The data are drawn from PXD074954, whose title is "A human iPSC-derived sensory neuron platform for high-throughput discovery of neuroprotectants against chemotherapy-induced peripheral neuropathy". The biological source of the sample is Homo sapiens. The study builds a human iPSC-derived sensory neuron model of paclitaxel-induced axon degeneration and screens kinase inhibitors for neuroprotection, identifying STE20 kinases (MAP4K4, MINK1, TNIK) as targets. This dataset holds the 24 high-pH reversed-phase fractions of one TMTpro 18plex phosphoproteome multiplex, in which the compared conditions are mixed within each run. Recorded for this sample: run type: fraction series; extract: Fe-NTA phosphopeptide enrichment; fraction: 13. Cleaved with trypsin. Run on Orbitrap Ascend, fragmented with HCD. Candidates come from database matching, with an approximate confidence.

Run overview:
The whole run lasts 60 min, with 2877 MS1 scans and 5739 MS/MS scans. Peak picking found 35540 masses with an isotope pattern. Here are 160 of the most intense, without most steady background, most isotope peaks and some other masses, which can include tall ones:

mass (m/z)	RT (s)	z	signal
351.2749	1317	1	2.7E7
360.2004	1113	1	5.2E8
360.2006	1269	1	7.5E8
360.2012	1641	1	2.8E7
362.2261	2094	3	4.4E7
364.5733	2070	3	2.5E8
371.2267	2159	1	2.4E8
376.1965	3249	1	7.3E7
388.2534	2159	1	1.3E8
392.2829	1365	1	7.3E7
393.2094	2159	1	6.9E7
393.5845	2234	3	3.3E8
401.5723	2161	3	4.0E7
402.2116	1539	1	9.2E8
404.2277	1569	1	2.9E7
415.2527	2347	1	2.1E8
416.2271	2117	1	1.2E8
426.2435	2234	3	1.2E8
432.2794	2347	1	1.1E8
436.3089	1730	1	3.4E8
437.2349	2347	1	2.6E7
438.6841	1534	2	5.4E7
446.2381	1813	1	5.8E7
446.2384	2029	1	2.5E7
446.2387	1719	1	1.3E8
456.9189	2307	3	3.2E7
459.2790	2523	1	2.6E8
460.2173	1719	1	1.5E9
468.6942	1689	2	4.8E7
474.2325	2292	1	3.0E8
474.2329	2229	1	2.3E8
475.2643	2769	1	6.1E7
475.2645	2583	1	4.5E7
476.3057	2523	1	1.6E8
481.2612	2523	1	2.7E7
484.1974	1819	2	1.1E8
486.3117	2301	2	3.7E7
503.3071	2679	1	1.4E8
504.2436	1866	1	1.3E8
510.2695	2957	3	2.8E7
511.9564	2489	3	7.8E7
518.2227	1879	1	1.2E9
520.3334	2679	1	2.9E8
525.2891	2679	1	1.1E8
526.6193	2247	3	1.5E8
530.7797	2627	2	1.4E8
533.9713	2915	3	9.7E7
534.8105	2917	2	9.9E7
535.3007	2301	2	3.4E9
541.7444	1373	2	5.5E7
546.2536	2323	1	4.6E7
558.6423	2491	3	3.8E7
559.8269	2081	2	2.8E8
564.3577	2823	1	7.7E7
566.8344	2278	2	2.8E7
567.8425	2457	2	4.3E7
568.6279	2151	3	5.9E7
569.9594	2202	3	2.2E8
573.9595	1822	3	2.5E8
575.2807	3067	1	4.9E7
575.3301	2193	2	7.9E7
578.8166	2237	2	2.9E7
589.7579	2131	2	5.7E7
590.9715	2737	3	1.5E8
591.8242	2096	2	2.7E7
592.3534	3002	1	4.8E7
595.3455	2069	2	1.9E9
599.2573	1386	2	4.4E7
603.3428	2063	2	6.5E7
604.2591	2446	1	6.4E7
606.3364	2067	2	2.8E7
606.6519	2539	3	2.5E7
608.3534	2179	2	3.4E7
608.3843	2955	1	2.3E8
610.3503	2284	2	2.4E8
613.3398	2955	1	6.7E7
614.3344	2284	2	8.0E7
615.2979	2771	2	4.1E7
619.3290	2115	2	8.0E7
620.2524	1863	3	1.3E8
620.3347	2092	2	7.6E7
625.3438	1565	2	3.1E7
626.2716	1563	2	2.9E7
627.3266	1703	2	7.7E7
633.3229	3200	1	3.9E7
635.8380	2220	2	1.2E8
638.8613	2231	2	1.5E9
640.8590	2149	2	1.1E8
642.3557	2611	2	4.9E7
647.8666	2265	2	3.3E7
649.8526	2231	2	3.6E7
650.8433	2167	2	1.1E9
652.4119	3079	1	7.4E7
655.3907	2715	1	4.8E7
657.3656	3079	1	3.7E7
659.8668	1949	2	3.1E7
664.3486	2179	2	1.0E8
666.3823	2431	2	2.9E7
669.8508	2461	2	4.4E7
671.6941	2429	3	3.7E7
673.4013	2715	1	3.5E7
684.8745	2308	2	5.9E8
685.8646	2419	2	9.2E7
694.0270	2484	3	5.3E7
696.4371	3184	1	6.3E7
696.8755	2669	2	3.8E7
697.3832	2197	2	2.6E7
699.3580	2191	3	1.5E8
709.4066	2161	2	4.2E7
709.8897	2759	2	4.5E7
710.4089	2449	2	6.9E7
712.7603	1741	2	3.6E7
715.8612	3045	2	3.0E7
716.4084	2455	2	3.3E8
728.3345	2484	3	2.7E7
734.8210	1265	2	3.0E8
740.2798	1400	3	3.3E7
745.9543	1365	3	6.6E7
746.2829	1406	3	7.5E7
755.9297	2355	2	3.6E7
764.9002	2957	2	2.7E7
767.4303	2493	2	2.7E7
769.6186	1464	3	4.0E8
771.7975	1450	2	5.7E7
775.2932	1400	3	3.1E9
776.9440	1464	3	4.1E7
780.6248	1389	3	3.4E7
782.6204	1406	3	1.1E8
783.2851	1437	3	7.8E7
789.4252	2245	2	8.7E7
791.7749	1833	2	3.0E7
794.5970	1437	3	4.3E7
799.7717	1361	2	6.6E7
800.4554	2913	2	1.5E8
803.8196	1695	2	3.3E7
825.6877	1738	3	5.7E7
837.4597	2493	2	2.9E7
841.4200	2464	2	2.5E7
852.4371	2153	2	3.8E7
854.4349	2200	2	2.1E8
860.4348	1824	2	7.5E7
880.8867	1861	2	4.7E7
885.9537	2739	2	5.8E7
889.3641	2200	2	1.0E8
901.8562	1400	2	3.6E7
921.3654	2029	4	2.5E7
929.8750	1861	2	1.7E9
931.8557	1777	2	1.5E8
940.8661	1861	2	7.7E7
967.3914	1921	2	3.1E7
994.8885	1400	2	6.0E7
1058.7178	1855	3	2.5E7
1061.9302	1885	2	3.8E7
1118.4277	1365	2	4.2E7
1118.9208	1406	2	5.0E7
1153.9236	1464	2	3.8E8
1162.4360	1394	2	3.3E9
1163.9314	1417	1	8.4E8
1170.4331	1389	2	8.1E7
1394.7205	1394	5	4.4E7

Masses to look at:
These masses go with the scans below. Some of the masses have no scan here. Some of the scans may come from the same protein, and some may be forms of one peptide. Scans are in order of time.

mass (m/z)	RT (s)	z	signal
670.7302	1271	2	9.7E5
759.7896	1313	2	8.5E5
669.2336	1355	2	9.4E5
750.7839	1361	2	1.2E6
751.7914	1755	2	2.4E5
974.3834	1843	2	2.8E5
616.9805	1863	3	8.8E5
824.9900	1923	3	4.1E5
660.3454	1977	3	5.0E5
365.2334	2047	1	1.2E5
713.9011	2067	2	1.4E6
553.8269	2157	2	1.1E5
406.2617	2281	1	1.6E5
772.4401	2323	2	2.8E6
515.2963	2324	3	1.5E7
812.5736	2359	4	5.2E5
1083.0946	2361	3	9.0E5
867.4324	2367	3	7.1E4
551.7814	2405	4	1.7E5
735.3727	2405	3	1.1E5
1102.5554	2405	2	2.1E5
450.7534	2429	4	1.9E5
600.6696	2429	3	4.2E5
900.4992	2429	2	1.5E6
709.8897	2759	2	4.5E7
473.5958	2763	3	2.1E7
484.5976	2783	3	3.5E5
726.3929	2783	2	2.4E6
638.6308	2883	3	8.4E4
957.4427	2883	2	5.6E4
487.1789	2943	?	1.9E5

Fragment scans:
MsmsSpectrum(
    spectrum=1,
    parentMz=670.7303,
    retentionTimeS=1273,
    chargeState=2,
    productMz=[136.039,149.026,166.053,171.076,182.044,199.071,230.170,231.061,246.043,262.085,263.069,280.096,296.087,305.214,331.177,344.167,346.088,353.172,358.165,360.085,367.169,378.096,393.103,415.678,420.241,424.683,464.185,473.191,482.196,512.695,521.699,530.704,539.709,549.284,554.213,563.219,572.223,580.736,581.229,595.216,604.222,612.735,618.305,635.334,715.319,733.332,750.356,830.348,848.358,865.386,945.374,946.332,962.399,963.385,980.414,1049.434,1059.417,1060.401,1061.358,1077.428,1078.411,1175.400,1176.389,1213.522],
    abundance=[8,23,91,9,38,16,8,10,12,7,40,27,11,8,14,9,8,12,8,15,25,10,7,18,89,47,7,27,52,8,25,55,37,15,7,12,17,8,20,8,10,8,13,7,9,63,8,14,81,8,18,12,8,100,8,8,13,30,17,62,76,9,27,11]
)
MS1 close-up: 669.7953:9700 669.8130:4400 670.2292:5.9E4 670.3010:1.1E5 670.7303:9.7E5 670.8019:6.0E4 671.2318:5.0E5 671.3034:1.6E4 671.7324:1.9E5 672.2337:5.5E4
Best candidate: [+304.2071]-DES[+79.9663]DDDNM[+15.9949], 99%
Fragment assignments: {"y1": 166.053, "int. DD": 231.061, "y2-H2O": 262.085, "y2-NH3": 263.069, "y2": 280.096, "tag ion": 305.214, "int. DDD": 346.088, "y3-NH3": 378.096, "b1": 420.241, "b2": 549.284, "b3-H3PO4": 618.305, "b4-H3PO4": 733.332, "b5-H3PO4": 848.358, "b5": 946.332, "b6-H3PO4": 963.385, "b6": 1061.358, "b7-H3PO4": 1077.428, "b7": 1175.400}

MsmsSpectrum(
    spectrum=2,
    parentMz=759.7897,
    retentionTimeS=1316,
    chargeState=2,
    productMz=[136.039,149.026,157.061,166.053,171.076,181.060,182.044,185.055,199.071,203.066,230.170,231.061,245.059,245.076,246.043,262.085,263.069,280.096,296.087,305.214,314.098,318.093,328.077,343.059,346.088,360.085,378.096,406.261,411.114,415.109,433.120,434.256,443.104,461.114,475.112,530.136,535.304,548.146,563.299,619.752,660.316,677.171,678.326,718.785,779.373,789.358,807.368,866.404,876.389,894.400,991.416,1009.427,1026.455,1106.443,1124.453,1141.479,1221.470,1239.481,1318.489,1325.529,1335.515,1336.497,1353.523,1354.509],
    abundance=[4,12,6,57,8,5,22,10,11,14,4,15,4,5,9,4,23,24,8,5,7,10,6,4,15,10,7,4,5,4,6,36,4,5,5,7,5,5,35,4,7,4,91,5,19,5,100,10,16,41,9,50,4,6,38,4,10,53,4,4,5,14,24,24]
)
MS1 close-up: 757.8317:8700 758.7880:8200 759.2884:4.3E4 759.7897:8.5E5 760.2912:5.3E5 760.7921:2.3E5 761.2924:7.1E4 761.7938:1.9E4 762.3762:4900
Compared with scan 1, this peptide measures about 178.12 Da heavier. The peaks in common include scan 1's y1 and y2. Moved by the same mass: scan 1's b5 to 1124.453 (b7 here), b6 to 1239.481 (b8 here), b7 to 1353.523 (b9 here).
Best candidate: [+304.2071]-EEDESDDDNM[+15.9949], 99%
Fragment assignments: {"y1": 166.053, "int. SD-H2O": 185.055, "int. SD": 203.066, "int. DD": 231.061, "int. ED": 245.076, "y2-H2O": 262.085, "y2-NH3": 263.069, "y2": 280.096, "tag ion": 305.214, "int. SDD": 318.093, "int. DDD": 346.088, "y3-NH3": 378.096, "a1": 406.261, "int. SDDD": 433.120, "b1": 434.256, "a2": 535.304, "b2": 563.299, "b3-H2O": 660.316, "b3": 678.326, "a4": 779.373, "b4-H2O": 789.358, "b4": 807.368, "a5": 866.404, "b5-H2O": 876.389, "b5": 894.400, "b6-H2O": 991.416, "b6": 1009.427, "b7-H2O": 1106.443, "b7": 1124.453, "b8-H2O": 1221.470, "b8": 1239.481, "a9": 1325.529, "b9-H2O": 1335.515, "b9-NH3": 1336.497, "b9": 1353.523}

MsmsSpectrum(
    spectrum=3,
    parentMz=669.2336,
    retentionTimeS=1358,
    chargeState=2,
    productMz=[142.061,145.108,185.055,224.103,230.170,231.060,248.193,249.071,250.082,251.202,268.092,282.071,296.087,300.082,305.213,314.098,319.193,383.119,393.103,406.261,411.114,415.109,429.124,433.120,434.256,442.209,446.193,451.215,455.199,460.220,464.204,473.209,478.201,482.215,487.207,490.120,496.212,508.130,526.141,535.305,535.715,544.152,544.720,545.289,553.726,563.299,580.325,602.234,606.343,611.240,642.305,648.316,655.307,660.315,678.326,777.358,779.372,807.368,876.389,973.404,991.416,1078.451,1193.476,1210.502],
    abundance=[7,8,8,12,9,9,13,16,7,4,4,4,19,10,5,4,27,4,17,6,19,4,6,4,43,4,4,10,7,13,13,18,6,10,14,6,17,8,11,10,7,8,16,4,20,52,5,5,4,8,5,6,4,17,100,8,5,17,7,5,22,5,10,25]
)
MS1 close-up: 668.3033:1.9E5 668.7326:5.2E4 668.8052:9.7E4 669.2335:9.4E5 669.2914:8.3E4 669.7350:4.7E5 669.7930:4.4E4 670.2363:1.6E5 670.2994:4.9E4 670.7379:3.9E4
Relative to scan 2, the neutral mass is about 181.11 Da lighter. The peaks in common include that scan's b1, b2, b3 and b4.
Best candidate: [+304.2071]-EEDES[+79.9663]DDD, 99%
Fragment assignments: {"y2-H2O": 231.060, "y2": 249.071, "tag ion": 305.213, "a1": 406.261, "y4-H3PO4": 433.120, "b1": 434.256, "a2": 535.305, "b2-H2O": 545.289, "b2": 563.299, "b3-H2O": 660.315, "b3": 678.326, "a4": 779.372, "b4": 807.368, "b5-H3PO4": 876.389, "b6-H3PO4": 991.416}

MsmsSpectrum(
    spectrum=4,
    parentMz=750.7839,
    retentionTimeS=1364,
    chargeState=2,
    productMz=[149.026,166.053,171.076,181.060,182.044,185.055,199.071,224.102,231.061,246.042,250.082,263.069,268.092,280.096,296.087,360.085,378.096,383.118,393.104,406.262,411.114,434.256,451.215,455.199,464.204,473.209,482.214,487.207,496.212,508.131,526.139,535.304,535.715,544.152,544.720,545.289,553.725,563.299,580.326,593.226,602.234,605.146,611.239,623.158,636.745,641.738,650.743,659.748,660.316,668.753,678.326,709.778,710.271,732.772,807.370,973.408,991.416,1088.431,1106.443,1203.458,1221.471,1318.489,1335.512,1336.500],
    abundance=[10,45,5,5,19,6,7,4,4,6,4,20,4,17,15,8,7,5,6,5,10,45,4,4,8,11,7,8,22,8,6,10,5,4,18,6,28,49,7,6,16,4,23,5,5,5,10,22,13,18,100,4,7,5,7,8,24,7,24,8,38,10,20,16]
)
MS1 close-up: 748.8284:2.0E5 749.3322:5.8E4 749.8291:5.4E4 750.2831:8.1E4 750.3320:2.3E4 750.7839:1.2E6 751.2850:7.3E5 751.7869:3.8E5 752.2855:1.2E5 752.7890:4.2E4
Against scan 2, this peptide measures about 18.01 Da lighter. The peaks in common include scan 2's b1, b2, b3, b4, y1 and y2. Moved by the same mass: scan 2's b6 to 991.416, b7 to 1106.443, b8 to 1221.471, b9 to 1335.512.
Best candidate: [+304.2071]-EEDES[-18.0106]DDDNM[+15.9949], 80%; alternatively [+304.2071]-EEDESD[-18.0106]DDNM[+15.9949], 5%
The fragments leave the site open.
Fragment assignments (top candidate): {"y1": 166.053, "int. ES[-18.0106]-CO": 171.076, "int. ES[-18.0106]-H2O": 181.060, "int. S[-18.0106]D": 185.055, "int. ES[-18.0106]": 199.071, "int. DD": 231.061, "y2-NH3": 263.069, "y2": 280.096, "y3-NH3": 378.096, "a1": 406.262, "b1": 434.256, "a2": 535.304, "b2-H2O": 545.289, "b2": 563.299, "b3-H2O": 660.316, "b3": 678.326, "b4": 807.370, "b6-H2O": 973.408, "b6": 991.416, "b7-H2O": 1088.431, "b7": 1106.443, "b8-H2O": 1203.458, "b8": 1221.471, "b9-NH3": 1318.489, "b9": 1335.512}

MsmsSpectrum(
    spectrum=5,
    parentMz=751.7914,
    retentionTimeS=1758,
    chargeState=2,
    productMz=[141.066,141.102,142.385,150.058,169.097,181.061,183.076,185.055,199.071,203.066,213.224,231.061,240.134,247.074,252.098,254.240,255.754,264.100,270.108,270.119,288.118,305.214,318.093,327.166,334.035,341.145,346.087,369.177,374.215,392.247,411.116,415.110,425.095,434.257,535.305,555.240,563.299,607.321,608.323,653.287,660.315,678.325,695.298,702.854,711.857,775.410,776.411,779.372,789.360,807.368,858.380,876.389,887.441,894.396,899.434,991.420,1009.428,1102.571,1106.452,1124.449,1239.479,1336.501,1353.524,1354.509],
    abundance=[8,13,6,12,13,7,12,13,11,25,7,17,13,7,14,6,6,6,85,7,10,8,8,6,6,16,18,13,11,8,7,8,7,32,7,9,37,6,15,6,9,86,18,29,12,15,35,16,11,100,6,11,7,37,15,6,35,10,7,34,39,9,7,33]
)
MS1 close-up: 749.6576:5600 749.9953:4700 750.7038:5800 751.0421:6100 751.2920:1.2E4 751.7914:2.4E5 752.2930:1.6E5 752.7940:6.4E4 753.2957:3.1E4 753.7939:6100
Relative to scan 2, this peptide measures about 16.00 Da lighter. Recurring here: that scan's b2, b3, b4, b5, b6, b7, b8 and b9. Shifted by that mass: that scan's y1 to 150.058, y2 to 264.100.
Best candidate: [+304.2071]-EEDESDDDNM, 99%
Fragment assignments: {"y1": 150.058, "int. SD-H2O": 185.055, "int. SD": 203.066, "int. DD": 231.061, "y2-NH3": 247.074, "y2": 264.100, "tag ion": 305.214, "int. SDD": 318.093, "int. DDD": 346.087, "b1": 434.257, "a2": 535.305, "b2": 563.299, "b3-H2O": 660.315, "b3": 678.325, "a4": 779.372, "b4-H2O": 789.360, "b4": 807.368, "b5-H2O": 876.389, "b5": 894.396, "b6-H2O": 991.420, "b6": 1009.428, "b7-H2O": 1106.452, "b7": 1124.449, "b8": 1239.479, "b9-NH3": 1336.501, "b9": 1353.524}

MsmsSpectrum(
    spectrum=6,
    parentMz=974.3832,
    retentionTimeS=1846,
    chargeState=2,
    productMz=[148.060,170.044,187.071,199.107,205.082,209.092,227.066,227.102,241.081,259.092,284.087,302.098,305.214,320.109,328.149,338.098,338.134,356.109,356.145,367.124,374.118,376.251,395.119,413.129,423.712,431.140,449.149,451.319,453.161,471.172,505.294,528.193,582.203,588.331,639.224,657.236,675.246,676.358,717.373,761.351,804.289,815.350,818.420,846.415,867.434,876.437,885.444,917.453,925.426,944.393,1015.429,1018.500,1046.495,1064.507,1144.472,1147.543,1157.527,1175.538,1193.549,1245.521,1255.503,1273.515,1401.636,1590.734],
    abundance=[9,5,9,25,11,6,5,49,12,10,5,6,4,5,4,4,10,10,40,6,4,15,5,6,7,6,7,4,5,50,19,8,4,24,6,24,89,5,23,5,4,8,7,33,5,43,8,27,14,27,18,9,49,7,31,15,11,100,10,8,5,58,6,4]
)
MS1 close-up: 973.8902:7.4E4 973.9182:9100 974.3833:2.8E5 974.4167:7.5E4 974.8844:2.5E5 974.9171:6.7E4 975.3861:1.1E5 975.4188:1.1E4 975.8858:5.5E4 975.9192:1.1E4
Best candidate: [+304.2071]-AET[+79.9663]EEAEEPEEDGE, 99%
Fragment assignments: {"y1": 148.060, "y2-H2O": 187.071, "int. EP-CO": 199.107, "y2": 205.082, "int. EP-H2O": 209.092, "int. EP": 227.102, "int. EE-H2O": 241.081, "int. EE": 259.092, "y3-H2O": 302.098, "tag ion": 305.214, "y3": 320.109, "int. EEP-H2O": 338.134, "int. EED-H2O": 356.109, "int. EEP": 356.145, "int. EED": 374.118, "b1": 376.251, "y4-H2O": 431.140, "y4": 449.149, "int. PEED": 471.172, "b2": 505.294, "int. PEEDG": 528.193, "b3-H3PO4": 588.331, "y6-H2O": 657.236, "y6": 675.246, "b4-H3PO4": 717.373, "y7": 804.289, "b4": 815.350, "b5-H3PO4": 846.415, "b6-H3PO4": 917.453, "b5": 944.393, "b6": 1015.429, "b7-H3PO4": 1046.495, "b7": 1144.472, "b8-H3PO4": 1175.538, "a8": 1245.521, "b8-H2O": 1255.503, "b8": 1273.515, "b10-H3PO4": 1401.636}

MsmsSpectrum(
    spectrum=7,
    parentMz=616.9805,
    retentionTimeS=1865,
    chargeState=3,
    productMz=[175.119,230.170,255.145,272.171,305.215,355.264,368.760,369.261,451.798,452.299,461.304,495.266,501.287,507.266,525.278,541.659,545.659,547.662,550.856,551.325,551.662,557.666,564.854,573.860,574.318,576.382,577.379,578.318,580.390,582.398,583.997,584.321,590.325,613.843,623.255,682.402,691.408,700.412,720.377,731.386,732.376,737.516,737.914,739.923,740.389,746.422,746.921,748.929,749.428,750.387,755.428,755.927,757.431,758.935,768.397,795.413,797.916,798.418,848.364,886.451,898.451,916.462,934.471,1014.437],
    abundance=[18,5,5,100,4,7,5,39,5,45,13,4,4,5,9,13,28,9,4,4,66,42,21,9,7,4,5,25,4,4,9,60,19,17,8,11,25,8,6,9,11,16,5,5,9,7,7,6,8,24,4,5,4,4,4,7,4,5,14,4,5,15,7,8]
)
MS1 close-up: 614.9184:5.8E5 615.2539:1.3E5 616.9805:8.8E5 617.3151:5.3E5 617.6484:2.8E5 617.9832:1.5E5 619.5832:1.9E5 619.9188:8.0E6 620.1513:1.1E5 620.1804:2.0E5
Best candidate: [+304.2071]-K[+304.2071]PS[+79.9663]PQPSS[+79.9663]PR, 95%; alternatively [+304.2071]-K[+304.2071]PS[+79.9663]PQPS[+79.9663]SPR, 5%
The fragments leave the site open.
Fragment assignments (top candidate): {"y1": 175.119, "y2-NH3": 255.145, "y2": 272.171, "tag ion": 305.215, "b1++": 369.261, "b3-H3PO4++": 452.299, "b3++": 501.287, "y5-H3PO4": 525.278, "b5-H3PO4++": 564.854, "parent-H3PO4+++": 584.321, "b5++": 613.843, "y5": 623.255, "b1": 737.516, "b8-H3PO4++": 740.389, "y7-H3PO4": 750.387, "y7": 848.364, "y9-H3PO4": 1014.437}

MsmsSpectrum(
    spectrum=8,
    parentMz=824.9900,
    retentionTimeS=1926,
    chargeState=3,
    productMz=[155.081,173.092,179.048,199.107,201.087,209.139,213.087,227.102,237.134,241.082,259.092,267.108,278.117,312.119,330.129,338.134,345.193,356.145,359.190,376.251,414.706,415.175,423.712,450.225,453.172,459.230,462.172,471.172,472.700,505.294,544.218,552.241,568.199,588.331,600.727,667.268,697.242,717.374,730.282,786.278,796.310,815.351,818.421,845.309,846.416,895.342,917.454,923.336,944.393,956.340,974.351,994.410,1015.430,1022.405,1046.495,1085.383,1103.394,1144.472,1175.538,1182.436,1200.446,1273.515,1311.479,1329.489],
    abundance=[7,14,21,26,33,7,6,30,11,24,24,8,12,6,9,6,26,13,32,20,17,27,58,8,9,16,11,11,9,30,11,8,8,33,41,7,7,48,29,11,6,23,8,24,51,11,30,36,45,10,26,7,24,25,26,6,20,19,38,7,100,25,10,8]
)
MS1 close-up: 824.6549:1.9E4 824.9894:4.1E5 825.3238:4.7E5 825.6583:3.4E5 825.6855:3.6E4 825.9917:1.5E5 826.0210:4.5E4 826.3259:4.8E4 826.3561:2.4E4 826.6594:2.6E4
Compared with scan 6, the neutral mass is about 525.20 Da heavier. The peaks in common include that scan's b1, b2, b4, b5, b6, b7 and b8. Moved by the same mass: that scan's y2 to 730.282 (y6 here), y3 to 845.309 (y7 here), y4 to 974.351 (y8 here), y6 to 1200.446 (y10 here), y7 to 1329.489 (y11 here).
Best candidate: [+304.2071]-AET[+79.9663]EEAEEPEEDGEEHVC[+57.0215], 99%
Fragment assignments: {"int. EA-CO": 173.092, "y1": 179.048, "int. EP-CO": 199.107, "int. EA": 201.087, "int. HV-CO": 209.139, "int. EP": 227.102, "int. HV": 237.134, "int. EE-H2O": 241.082, "int. EE": 259.092, "int. EH": 267.108, "y2": 278.117, "int. EEA-H2O": 312.119, "int. EEA": 330.129, "int. EEP-H2O": 338.134, "int. EEP": 356.145, "b1": 376.251, "y3": 415.175, "int. GEEH": 453.172, "int. PEED": 471.172, "b2": 505.294, "y4": 544.218, "b3-H3PO4": 588.331, "y10++": 600.727, "b4-H3PO4": 717.374, "y6": 730.282, "b4": 815.351, "y7": 845.309, "b5-H3PO4": 846.416, "b6-H3PO4": 917.454, "b5": 944.393, "y8-H2O": 956.340, "y8": 974.351, "b6": 1015.430, "b7-H3PO4": 1046.495, "y9-H2O": 1085.383, "y9": 1103.394, "b7": 1144.472, "b8-H3PO4": 1175.538, "y10-H2O": 1182.436, "y10": 1200.446, "b8": 1273.515, "y11-H2O": 1311.479, "y11": 1329.489}

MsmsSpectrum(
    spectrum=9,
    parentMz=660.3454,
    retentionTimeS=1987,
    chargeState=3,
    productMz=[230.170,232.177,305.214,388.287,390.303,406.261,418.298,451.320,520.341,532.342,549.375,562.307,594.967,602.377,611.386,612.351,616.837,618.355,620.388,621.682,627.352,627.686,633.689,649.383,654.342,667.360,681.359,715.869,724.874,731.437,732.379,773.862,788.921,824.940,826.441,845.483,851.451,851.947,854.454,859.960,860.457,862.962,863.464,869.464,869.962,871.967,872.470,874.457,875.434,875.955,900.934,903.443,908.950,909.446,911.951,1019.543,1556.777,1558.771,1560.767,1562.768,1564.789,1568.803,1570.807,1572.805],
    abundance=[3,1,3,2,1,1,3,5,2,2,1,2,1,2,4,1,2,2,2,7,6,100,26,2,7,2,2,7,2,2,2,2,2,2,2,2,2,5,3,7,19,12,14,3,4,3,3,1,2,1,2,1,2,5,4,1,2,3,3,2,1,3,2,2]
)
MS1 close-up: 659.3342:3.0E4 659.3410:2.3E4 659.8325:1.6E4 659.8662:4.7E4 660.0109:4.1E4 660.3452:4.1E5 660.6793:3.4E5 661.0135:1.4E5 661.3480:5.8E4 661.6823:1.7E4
Best candidate: [+304.2071]-LNQANSSGRES[+79.9663]K[+304.2071], 99%
Fragment assignments: {"tag ion": 305.214, "a1": 390.303, "b1": 418.298, "y1": 451.320, "y2-H3PO4": 520.341, "b2": 532.342, "b9++": 616.837, "parent-H3PO4+++": 627.686, "y3-H3PO4": 649.383, "parent-H2O+++": 654.342, "b10++": 681.359, "b11-H3PO4++": 715.869, "b4": 731.437, "y11-H3PO4++": 732.379, "b5": 845.483, "b7": 1019.543}

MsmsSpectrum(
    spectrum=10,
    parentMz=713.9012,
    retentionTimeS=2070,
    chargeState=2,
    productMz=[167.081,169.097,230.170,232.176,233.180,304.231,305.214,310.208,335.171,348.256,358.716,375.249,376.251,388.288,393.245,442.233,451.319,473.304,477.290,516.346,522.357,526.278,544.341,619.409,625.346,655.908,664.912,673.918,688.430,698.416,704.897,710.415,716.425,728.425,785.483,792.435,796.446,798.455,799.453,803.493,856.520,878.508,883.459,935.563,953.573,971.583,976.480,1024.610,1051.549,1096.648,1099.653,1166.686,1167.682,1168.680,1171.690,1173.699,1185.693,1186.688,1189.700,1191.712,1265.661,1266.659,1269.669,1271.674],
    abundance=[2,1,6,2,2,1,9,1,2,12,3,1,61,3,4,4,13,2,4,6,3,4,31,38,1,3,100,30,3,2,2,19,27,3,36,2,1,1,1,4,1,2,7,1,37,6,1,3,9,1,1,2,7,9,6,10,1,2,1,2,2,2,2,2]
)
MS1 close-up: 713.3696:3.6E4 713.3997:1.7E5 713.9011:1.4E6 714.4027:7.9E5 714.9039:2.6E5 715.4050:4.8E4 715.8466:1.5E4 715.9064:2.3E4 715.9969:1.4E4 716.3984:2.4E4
Best candidate: [+304.2071]-APAPS[+79.9663]PAK[+304.2071], 99%
Fragment assignments: {"int. PA": 169.097, "tag ion": 305.214, "a1": 348.256, "b1": 376.251, "y5-H3PO4++": 393.245, "y5++": 442.233, "y1": 451.319, "b2": 473.304, "y7-H3PO4++": 477.290, "a3": 516.346, "y2": 522.357, "y7++": 526.278, "b3": 544.341, "y3": 619.409, "parent-H3PO4++": 664.912, "y4-H3PO4": 688.430, "parent-H2O++": 704.897, "b5-H3PO4": 710.415, "y5-H3PO4": 785.483, "y6-H3PO4": 856.520, "b7-H3PO4": 878.508, "y5": 883.459, "y7-H3PO4": 953.573, "b7": 976.480, "y7": 1051.549}

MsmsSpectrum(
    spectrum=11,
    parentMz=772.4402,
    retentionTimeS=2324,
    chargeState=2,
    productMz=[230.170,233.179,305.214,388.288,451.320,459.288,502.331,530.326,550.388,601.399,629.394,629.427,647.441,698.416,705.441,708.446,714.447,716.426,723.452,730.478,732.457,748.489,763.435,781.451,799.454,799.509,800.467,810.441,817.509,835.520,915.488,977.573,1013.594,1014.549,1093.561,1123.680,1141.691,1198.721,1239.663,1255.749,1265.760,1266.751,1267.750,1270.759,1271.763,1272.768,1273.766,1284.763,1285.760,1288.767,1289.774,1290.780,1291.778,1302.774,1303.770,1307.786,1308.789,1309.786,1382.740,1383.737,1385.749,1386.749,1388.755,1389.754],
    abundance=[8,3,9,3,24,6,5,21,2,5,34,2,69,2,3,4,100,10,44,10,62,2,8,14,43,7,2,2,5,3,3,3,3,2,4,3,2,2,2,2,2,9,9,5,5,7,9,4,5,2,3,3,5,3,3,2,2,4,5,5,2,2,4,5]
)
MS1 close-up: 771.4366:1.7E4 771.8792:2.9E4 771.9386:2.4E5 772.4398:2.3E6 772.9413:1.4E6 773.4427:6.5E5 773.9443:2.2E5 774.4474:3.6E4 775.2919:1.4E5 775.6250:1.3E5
Best candidate: [+304.2071]-PGAVST[+79.9663]PVK[+304.2071], 98%
Fragment assignments: {"tag ion": 305.214, "y1": 451.320, "b2": 459.288, "a3": 502.331, "b3": 530.326, "y2": 550.388, "a4": 601.399, "b4": 629.394, "y3-H2O": 629.427, "y3": 647.441, "b5-H2O": 698.416, "b5": 716.426, "parent-H3PO4++": 723.452, "y4-H3PO4": 730.478, "parent-H2O++": 763.435, "y4-H2O": 810.441, "y5-H3PO4": 817.509, "y5": 915.488, "y6": 1014.549, "b8": 1093.561}

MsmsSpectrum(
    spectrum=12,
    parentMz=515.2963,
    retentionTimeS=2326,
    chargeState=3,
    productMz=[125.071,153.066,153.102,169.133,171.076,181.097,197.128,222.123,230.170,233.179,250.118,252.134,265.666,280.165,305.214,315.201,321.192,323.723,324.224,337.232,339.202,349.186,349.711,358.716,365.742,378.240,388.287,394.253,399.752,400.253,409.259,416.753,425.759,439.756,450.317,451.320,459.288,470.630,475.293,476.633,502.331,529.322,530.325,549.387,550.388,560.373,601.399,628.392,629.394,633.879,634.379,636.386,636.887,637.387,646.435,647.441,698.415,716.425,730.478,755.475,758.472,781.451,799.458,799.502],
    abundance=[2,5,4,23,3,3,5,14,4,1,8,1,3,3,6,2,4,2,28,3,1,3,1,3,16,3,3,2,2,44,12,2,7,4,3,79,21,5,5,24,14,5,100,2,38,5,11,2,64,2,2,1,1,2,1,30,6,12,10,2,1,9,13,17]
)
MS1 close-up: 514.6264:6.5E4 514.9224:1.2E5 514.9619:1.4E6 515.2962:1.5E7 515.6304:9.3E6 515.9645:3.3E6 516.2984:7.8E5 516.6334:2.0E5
Same neutral mass as scan 11, at another charge and at about the same time. Recurring here: scan 11's b2, b3, b4, b5, y1, y2 and y3.
Best candidate: [+304.2071]-PGAVST[+79.9663]PVK[+304.2071], 99%
Fragment assignments: {"int. PV-CO": 169.133, "int. PV": 197.128, "tag ion": 305.214, "y3++": 324.224, "y4-H3PO4++": 365.742, "y5-H3PO4++": 409.259, "y1": 451.320, "b2": 459.288, "a3": 502.331, "b3": 530.325, "y2": 550.388, "a4": 601.399, "b4": 629.394, "y3": 647.441, "b5-H2O": 698.415, "b5": 716.425, "y4-H3PO4": 730.478, "b6-H3PO4": 799.458}

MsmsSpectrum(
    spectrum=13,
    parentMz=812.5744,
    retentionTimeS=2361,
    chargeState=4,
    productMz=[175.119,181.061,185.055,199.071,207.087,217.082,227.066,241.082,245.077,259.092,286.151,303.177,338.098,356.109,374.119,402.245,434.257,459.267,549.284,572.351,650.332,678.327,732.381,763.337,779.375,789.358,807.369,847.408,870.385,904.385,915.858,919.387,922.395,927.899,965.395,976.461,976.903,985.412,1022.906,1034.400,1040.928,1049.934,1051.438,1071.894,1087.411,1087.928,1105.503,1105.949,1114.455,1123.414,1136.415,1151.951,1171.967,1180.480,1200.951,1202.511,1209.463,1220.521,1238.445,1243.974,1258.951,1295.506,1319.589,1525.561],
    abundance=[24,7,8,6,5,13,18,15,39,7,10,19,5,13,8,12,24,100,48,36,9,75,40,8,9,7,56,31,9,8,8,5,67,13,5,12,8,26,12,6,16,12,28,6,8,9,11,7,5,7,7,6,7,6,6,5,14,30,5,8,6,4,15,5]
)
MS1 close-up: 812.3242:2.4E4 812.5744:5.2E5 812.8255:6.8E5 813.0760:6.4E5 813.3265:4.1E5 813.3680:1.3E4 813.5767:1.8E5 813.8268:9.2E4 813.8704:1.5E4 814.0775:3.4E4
Best candidate: [+304.2071]-EDEEDEEDDDVS[+79.9663]HVDEEDC[+57.0215]LGVQR, 99%
Fragment assignments: {"y1": 175.119, "int. DE-CO": 217.082, "int. DE-H2O": 227.066, "int. EE-H2O": 241.082, "int. DE": 245.077, "int. EE": 259.092, "y2-NH3": 286.151, "y2": 303.177, "int. DEE-H2O": 356.109, "int. DEE": 374.119, "y3": 402.245, "b1": 434.257, "y4": 459.267, "b2": 549.284, "y5": 572.351, "a3": 650.332, "b3": 678.327, "y6": 732.381, "y13-H3PO4++": 763.337, "a4": 779.375, "b4-H2O": 789.358, "b4": 807.369, "y7": 847.408, "y15-H3PO4++": 870.385, "b5-H2O": 904.385, "b13-H3PO4++": 915.858, "b5": 922.395, "y16-H3PO4++": 927.899, "b14-H3PO4++": 965.395, "y17-H3PO4++": 985.412, "b15-H3PO4++": 1022.906, "y17++": 1034.400, "y18-H3PO4++": 1049.934, "b6": 1051.438, "b15++": 1071.894, "y9": 1105.503, "y19-H3PO4++": 1114.455, "b16++": 1136.415, "b17-H3PO4++": 1151.951, "y20-H3PO4++": 1171.967, "b7": 1180.480, "y10-H2O": 1202.511, "b18-H3PO4++": 1209.463, "y10": 1220.521, "b8": 1295.506, "y11": 1319.589, "b10": 1525.561}

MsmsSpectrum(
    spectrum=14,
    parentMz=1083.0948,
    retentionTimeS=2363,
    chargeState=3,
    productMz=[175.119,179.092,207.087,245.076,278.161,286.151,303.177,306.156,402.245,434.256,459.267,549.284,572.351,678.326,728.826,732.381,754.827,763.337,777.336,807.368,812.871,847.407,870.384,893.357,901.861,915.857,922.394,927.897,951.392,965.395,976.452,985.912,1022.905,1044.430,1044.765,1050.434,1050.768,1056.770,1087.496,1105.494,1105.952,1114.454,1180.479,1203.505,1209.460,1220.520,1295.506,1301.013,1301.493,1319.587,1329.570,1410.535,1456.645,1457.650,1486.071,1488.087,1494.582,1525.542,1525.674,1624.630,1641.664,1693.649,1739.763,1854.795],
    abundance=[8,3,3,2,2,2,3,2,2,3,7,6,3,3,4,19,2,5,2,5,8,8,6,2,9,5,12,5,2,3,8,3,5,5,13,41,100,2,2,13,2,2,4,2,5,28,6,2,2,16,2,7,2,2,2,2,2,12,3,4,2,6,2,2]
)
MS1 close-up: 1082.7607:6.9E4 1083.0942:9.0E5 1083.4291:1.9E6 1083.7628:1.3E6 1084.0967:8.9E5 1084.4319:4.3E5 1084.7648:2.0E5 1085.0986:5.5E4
Same neutral mass as scan 13, in a different charge state and at about the same time. Recurring here: that scan's y3, y4, y5, y6, y7, y9, y10 and y11.
Best candidate: [+304.2071]-EDEEDEEDDDVS[+79.9663]HVDEEDC[+57.0215]LGVQR, 99%
Fragment assignments: {"y1": 175.119, "int. DE": 245.076, "y2-NH3": 286.151, "y2": 303.177, "y3": 402.245, "b1": 434.256, "y4": 459.267, "b2": 549.284, "y5": 572.351, "b3": 678.326, "y12++": 728.826, "y6": 732.381, "y13-H3PO4++": 763.337, "b4": 807.368, "y14-H3PO4++": 812.871, "y7": 847.407, "y15-H3PO4++": 870.384, "b13-H3PO4++": 915.857, "b5": 922.394, "y16-H3PO4++": 927.897, "b14-H3PO4++": 965.395, "y8": 976.452, "b15-H3PO4++": 1022.905, "parent-H3PO4+++": 1050.434, "parent-H3PO4+++ M+1": 1050.768, "y9": 1105.494, "y19-H3PO4++": 1114.454, "b7": 1180.479, "b18-H3PO4++": 1209.460, "y10": 1220.520, "b8": 1295.506, "y22-H3PO4++": 1301.013, "y11": 1319.587, "b9": 1410.535, "y12": 1456.645, "y12 M+1": 1457.650, "b23-H3PO4++": 1488.087, "y13-H3PO4": 1525.674, "b11": 1624.630, "b12-H3PO4": 1693.649, "y15-H3PO4": 1739.763, "y16-H3PO4": 1854.795}

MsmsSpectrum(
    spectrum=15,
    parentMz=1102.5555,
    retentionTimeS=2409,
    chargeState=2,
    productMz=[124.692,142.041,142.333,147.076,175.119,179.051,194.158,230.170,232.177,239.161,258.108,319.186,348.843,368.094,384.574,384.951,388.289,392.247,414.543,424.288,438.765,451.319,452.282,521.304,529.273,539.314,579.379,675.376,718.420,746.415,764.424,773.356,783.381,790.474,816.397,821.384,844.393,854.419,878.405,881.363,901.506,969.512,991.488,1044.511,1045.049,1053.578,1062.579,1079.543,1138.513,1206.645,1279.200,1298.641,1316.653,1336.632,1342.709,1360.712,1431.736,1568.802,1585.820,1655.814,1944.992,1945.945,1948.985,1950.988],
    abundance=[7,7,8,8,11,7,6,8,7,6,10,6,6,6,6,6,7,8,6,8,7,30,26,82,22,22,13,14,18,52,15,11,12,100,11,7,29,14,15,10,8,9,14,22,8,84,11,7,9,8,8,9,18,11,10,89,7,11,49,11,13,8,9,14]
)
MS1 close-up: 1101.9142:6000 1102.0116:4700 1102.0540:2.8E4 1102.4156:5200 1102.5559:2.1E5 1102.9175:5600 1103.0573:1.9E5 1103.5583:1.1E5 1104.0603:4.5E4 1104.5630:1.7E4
Best candidate: [+304.2071]-FS[+79.9663]PGAPGGSGSQPNQK[+304.2071], 95%
Fragment assignments: {"a1": 424.288, "y1": 451.319, "b1": 452.282, "b2-H3PO4": 521.304, "y2": 579.379, "b4-H3PO4": 675.376, "b5-H3PO4": 746.415, "b4": 773.356, "y4": 790.474, "a5": 816.397, "b5": 844.393, "y5-NH3": 901.506, "y7": 1062.579, "y9": 1206.645, "b12-H3PO4": 1316.653, "y11-H2O": 1342.709, "y11": 1360.712, "y12": 1431.736, "y14-NH3": 1568.802, "y14": 1585.820, "b15-H3PO4": 1655.814}

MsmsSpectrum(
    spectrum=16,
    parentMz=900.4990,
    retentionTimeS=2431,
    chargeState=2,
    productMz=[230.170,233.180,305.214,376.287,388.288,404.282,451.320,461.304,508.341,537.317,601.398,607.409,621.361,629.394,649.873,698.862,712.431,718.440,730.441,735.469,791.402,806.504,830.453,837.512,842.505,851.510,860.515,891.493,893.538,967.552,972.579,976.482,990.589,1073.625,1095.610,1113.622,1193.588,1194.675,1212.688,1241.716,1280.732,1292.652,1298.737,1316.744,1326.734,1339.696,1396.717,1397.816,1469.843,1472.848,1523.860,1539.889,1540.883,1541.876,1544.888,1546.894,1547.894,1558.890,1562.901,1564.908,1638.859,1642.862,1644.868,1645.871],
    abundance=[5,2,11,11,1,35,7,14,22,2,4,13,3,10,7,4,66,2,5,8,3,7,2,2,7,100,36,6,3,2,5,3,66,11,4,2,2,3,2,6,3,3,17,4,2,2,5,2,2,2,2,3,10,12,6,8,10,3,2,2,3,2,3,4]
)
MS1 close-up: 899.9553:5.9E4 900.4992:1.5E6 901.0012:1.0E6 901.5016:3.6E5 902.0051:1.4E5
Best candidate: [+304.2071]-VGPAT[+79.9663]PSAQVGK[+304.2071], 99%
Fragment assignments: {"tag ion": 305.214, "a1": 376.287, "b1": 404.282, "y1": 451.320, "b2": 461.304, "y2": 508.341, "y8-H3PO4++": 537.317, "a4": 601.398, "y3": 607.409, "y10-H3PO4++": 621.361, "b4": 629.394, "y11-H3PO4++": 649.873, "y11++": 698.862, "b5-H3PO4": 712.431, "y4-NH3": 718.440, "y4": 735.469, "y5": 806.504, "parent-H3PO4++": 851.510, "parent-H2O++": 891.493, "y6": 893.538, "b8-H3PO4": 967.552, "y7-H2O": 972.579, "b7-H2O": 976.482, "y7": 990.589, "y8-H3PO4": 1073.625, "b9-H3PO4": 1095.610, "b9": 1193.588, "b10-H3PO4": 1194.675, "y10-H3PO4": 1241.716, "b10": 1292.652, "y11-H3PO4": 1298.737, "y10": 1339.696, "y11": 1396.717}

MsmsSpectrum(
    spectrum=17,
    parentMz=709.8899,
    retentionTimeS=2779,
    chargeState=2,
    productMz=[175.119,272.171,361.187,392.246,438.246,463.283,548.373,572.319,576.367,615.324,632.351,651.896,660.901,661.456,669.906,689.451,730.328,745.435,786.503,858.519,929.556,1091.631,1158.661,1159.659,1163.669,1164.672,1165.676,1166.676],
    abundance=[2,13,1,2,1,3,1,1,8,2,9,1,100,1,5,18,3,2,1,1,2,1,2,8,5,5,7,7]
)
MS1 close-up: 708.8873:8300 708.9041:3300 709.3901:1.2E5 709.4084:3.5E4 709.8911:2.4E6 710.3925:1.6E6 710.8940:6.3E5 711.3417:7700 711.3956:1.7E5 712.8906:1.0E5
Best candidate: [+304.2071]-SALLPPPS[+79.9663]PR, 99%
Fragment assignments: {"y1": 175.119, "y2": 272.171, "b1": 392.246, "y4-H3PO4": 438.246, "b2": 463.283, "a3": 548.373, "b3": 576.367, "y6-H3PO4": 632.351, "parent-H3PO4++": 660.901, "a4": 661.456, "b4": 689.451, "y6": 730.328, "y7-H3PO4": 745.435, "b5": 786.503, "y8-H3PO4": 858.519, "y9-H3PO4": 929.556}

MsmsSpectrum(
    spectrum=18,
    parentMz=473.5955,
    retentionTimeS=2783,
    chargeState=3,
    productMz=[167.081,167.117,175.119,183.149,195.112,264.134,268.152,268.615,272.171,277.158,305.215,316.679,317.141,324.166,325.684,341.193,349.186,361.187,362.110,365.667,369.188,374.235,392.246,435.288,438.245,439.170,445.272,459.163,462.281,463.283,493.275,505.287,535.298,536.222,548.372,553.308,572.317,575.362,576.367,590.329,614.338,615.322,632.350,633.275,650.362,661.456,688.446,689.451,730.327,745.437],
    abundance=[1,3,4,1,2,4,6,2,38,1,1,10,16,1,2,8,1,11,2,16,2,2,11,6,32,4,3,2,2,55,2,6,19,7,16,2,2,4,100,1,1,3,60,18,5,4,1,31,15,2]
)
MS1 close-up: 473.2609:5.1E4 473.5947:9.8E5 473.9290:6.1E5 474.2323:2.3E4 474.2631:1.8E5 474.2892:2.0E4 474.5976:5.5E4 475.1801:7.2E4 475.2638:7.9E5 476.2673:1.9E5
Same neutral mass as scan 17, at another charge and at about the same time. The peaks in common include scan 17's b1, b2, b3, b4, y1, y2 and y6.
Best candidate: [+304.2071]-SALLPPPS[+79.9663]PR, 99%
Fragment assignments: {"int. PP-CO": 167.117, "y1": 175.119, "int. PP": 195.112, "y5-H3PO4++": 268.152, "y4++": 268.615, "y2": 272.171, "tag ion": 305.215, "y6-H3PO4++": 316.679, "y5++": 317.141, "y3-H3PO4": 341.193, "int. PPS[+79.9663]": 362.110, "y6++": 365.667, "b1": 392.246, "a2": 435.288, "y4-H3PO4": 438.245, "y3": 439.170, "b2-H2O": 445.272, "int. PPPS[+79.9663]": 459.163, "b2": 463.283, "y5-H3PO4": 535.298, "y4": 536.222, "a3": 548.372, "b3": 576.367, "y6-H3PO4": 632.350, "y5": 633.275, "a4": 661.456, "b4": 689.451, "y6": 730.327, "y7-H3PO4": 745.437}

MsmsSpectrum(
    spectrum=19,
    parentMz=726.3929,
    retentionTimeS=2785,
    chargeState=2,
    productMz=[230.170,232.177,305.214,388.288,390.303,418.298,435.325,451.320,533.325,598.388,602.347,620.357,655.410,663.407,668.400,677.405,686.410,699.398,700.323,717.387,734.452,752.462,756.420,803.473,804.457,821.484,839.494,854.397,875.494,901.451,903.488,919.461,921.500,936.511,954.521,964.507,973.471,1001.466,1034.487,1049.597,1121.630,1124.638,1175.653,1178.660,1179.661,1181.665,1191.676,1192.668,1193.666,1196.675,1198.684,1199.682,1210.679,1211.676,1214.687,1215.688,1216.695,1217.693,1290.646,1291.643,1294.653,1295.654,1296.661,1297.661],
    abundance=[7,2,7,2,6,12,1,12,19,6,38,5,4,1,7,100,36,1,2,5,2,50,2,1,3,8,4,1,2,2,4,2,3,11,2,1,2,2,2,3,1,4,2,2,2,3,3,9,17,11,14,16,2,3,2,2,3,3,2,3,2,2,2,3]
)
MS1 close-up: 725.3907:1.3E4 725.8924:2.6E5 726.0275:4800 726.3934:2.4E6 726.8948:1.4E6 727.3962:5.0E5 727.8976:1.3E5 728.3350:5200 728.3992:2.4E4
Best candidate: [+304.2071]-IDS[+79.9663]PGFK[+304.2071], 99%
Fragment assignments: {"tag ion": 305.214, "a1": 390.303, "b1": 418.298, "y1": 451.320, "b2": 533.325, "y2": 598.388, "b3-H3PO4": 602.347, "y3": 655.410, "parent-H3PO4++": 677.405, "b4-H3PO4": 699.398, "b3": 700.323, "parent-H2O++": 717.387, "y4-H2O": 734.452, "y4": 752.462, "b5-H3PO4": 756.420, "y5-H3PO4": 821.484, "b5": 854.397, "y5-H2O": 901.451, "b6-H3PO4": 903.488, "y5": 919.461, "y6-H3PO4": 936.511, "a6": 973.471, "b6": 1001.466, "y6": 1034.487}

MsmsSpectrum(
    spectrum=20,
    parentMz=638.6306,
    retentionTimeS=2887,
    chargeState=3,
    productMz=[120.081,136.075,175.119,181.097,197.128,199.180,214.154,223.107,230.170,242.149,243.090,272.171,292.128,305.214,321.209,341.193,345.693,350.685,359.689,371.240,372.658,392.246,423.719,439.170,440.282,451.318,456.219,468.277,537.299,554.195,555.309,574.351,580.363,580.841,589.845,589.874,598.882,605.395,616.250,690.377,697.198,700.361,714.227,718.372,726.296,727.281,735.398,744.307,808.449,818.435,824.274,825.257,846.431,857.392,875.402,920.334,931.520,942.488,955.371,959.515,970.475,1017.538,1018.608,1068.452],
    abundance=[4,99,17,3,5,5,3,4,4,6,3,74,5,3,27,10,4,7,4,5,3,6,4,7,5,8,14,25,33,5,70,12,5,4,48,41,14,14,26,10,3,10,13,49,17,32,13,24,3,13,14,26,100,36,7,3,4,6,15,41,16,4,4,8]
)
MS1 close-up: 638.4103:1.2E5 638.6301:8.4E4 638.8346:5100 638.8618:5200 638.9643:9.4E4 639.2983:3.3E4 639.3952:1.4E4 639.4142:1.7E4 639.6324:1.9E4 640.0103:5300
Best candidate: [+304.2071]-YSYQLLQC[+57.0215]DS[+79.9663]PR, 99%
Fragment assignments: {"Imm-Y": 136.075, "y1": 175.119, "int. QL-CO": 214.154, "int. QL": 242.149, "y2": 272.171, "int. YQ": 292.128, "tag ion": 305.214, "y3-H3PO4": 341.193, "y6-H3PO4++": 372.658, "y3": 439.170, "a1": 440.282, "y4-H3PO4": 456.219, "b1": 468.277, "b2-H2O": 537.299, "y4": 554.195, "b2": 555.309, "y5-H3PO4": 616.250, "a3": 690.377, "y5-NH3": 697.198, "b3-H2O": 700.361, "y5": 714.227, "b3": 718.372, "y6-H3PO4": 744.307, "a4": 818.435, "y6-H2O": 824.274, "y6-NH3": 825.257, "b4": 846.431, "y7-H3PO4": 857.392, "a5": 931.520, "b5-NH3": 942.488, "y7": 955.371, "b5": 959.515, "y8-H3PO4": 970.475, "y8": 1068.452}

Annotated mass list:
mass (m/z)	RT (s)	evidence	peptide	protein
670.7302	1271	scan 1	[+304.2071]-DES[+79.9663]DDDNM[+15.9949]	PSMA3
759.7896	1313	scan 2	[+304.2071]-EEDESDDDNM[+15.9949]	PSMA3
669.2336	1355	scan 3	[+304.2071]-EEDES[+79.9663]DDD	PSMA3
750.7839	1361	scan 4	[+304.2071]-EEDES[-18.0106]DDDNM[+15.9949] (site uncertain)	PSMA3
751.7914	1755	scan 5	[+304.2071]-EEDESDDDNM	PSMA3
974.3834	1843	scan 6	[+304.2071]-AET[+79.9663]EEAEEPEEDGE	MAP1B
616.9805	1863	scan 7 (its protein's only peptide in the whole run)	[+304.2071]-K[+304.2071]PS[+79.9663]PQPSS[+79.9663]PR (site uncertain)	CCNK (rests on one peptide)
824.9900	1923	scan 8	[+304.2071]-AET[+79.9663]EEAEEPEEDGEEHVC[+57.0215]	MAP1B
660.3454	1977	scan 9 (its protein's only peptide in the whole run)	[+304.2071]-LNQANSSGRES[+79.9663]K[+304.2071]	CEP41 (rests on one peptide)
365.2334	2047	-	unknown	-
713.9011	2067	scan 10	[+304.2071]-APAPS[+79.9663]PAK[+304.2071]	PALM
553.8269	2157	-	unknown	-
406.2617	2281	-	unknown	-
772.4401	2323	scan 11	[+304.2071]-PGAVST[+79.9663]PVK[+304.2071]	TJP1
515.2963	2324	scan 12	[+304.2071]-PGAVST[+79.9663]PVK[+304.2071]	TJP1
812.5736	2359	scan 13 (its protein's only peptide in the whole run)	[+304.2071]-EDEEDEEDDDVS[+79.9663]HVDEEDC[+57.0215]LGVQR	PEX14 (rests on one peptide)
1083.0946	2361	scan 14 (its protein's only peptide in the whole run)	[+304.2071]-EDEEDEEDDDVS[+79.9663]HVDEEDC[+57.0215]LGVQR	PEX14 (rests on one peptide)
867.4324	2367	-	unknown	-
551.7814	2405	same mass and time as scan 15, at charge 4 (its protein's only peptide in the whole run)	[+304.2071]-FS[+79.9663]PGAPGGSGSQPNQK[+304.2071]	ZYX (rests on one peptide)
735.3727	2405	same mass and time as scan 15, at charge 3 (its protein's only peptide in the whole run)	[+304.2071]-FS[+79.9663]PGAPGGSGSQPNQK[+304.2071]	ZYX (rests on one peptide)
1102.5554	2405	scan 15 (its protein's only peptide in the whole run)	[+304.2071]-FS[+79.9663]PGAPGGSGSQPNQK[+304.2071]	ZYX (rests on one peptide)
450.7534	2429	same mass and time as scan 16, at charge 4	[+304.2071]-VGPAT[+79.9663]PSAQVGK[+304.2071]	TCOF1
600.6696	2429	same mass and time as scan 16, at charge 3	[+304.2071]-VGPAT[+79.9663]PSAQVGK[+304.2071]	TCOF1
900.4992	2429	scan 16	[+304.2071]-VGPAT[+79.9663]PSAQVGK[+304.2071]	TCOF1
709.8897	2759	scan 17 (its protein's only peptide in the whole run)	[+304.2071]-SALLPPPS[+79.9663]PR	SPEG (rests on one peptide)
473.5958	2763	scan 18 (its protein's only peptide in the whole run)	[+304.2071]-SALLPPPS[+79.9663]PR	SPEG (rests on one peptide)
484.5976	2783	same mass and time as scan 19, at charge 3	[+304.2071]-IDS[+79.9663]PGFK[+304.2071]	TJP1
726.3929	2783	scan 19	[+304.2071]-IDS[+79.9663]PGFK[+304.2071]	TJP1
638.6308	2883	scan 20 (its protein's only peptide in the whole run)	[+304.2071]-YSYQLLQC[+57.0215]DS[+79.9663]PR	SETD5 (rests on one peptide)
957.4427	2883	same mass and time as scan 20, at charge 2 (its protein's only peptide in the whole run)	[+304.2071]-YSYQLLQC[+57.0215]DS[+79.9663]PR	SETD5 (rests on one peptide)
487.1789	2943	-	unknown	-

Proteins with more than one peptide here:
- Scans 1, 2, 3, 4 and 5: 3 peptides of Proteasome subunit alpha type-3 (PSMA3, P25788). These scans cover residues 246-255 of its 255 residues.
- Scans 6 and 8: 2 peptides of Microtubule-associated protein 1B (MAP1B, P46821). These scans cover residues 946-963 of its 2468 residues.
- Scans 11, 12 and 19: 2 peptides of Tight junction protein 1 (TJP1, Q07157). These scans cover residues 349-357 and 910-916 of its 1748 residues.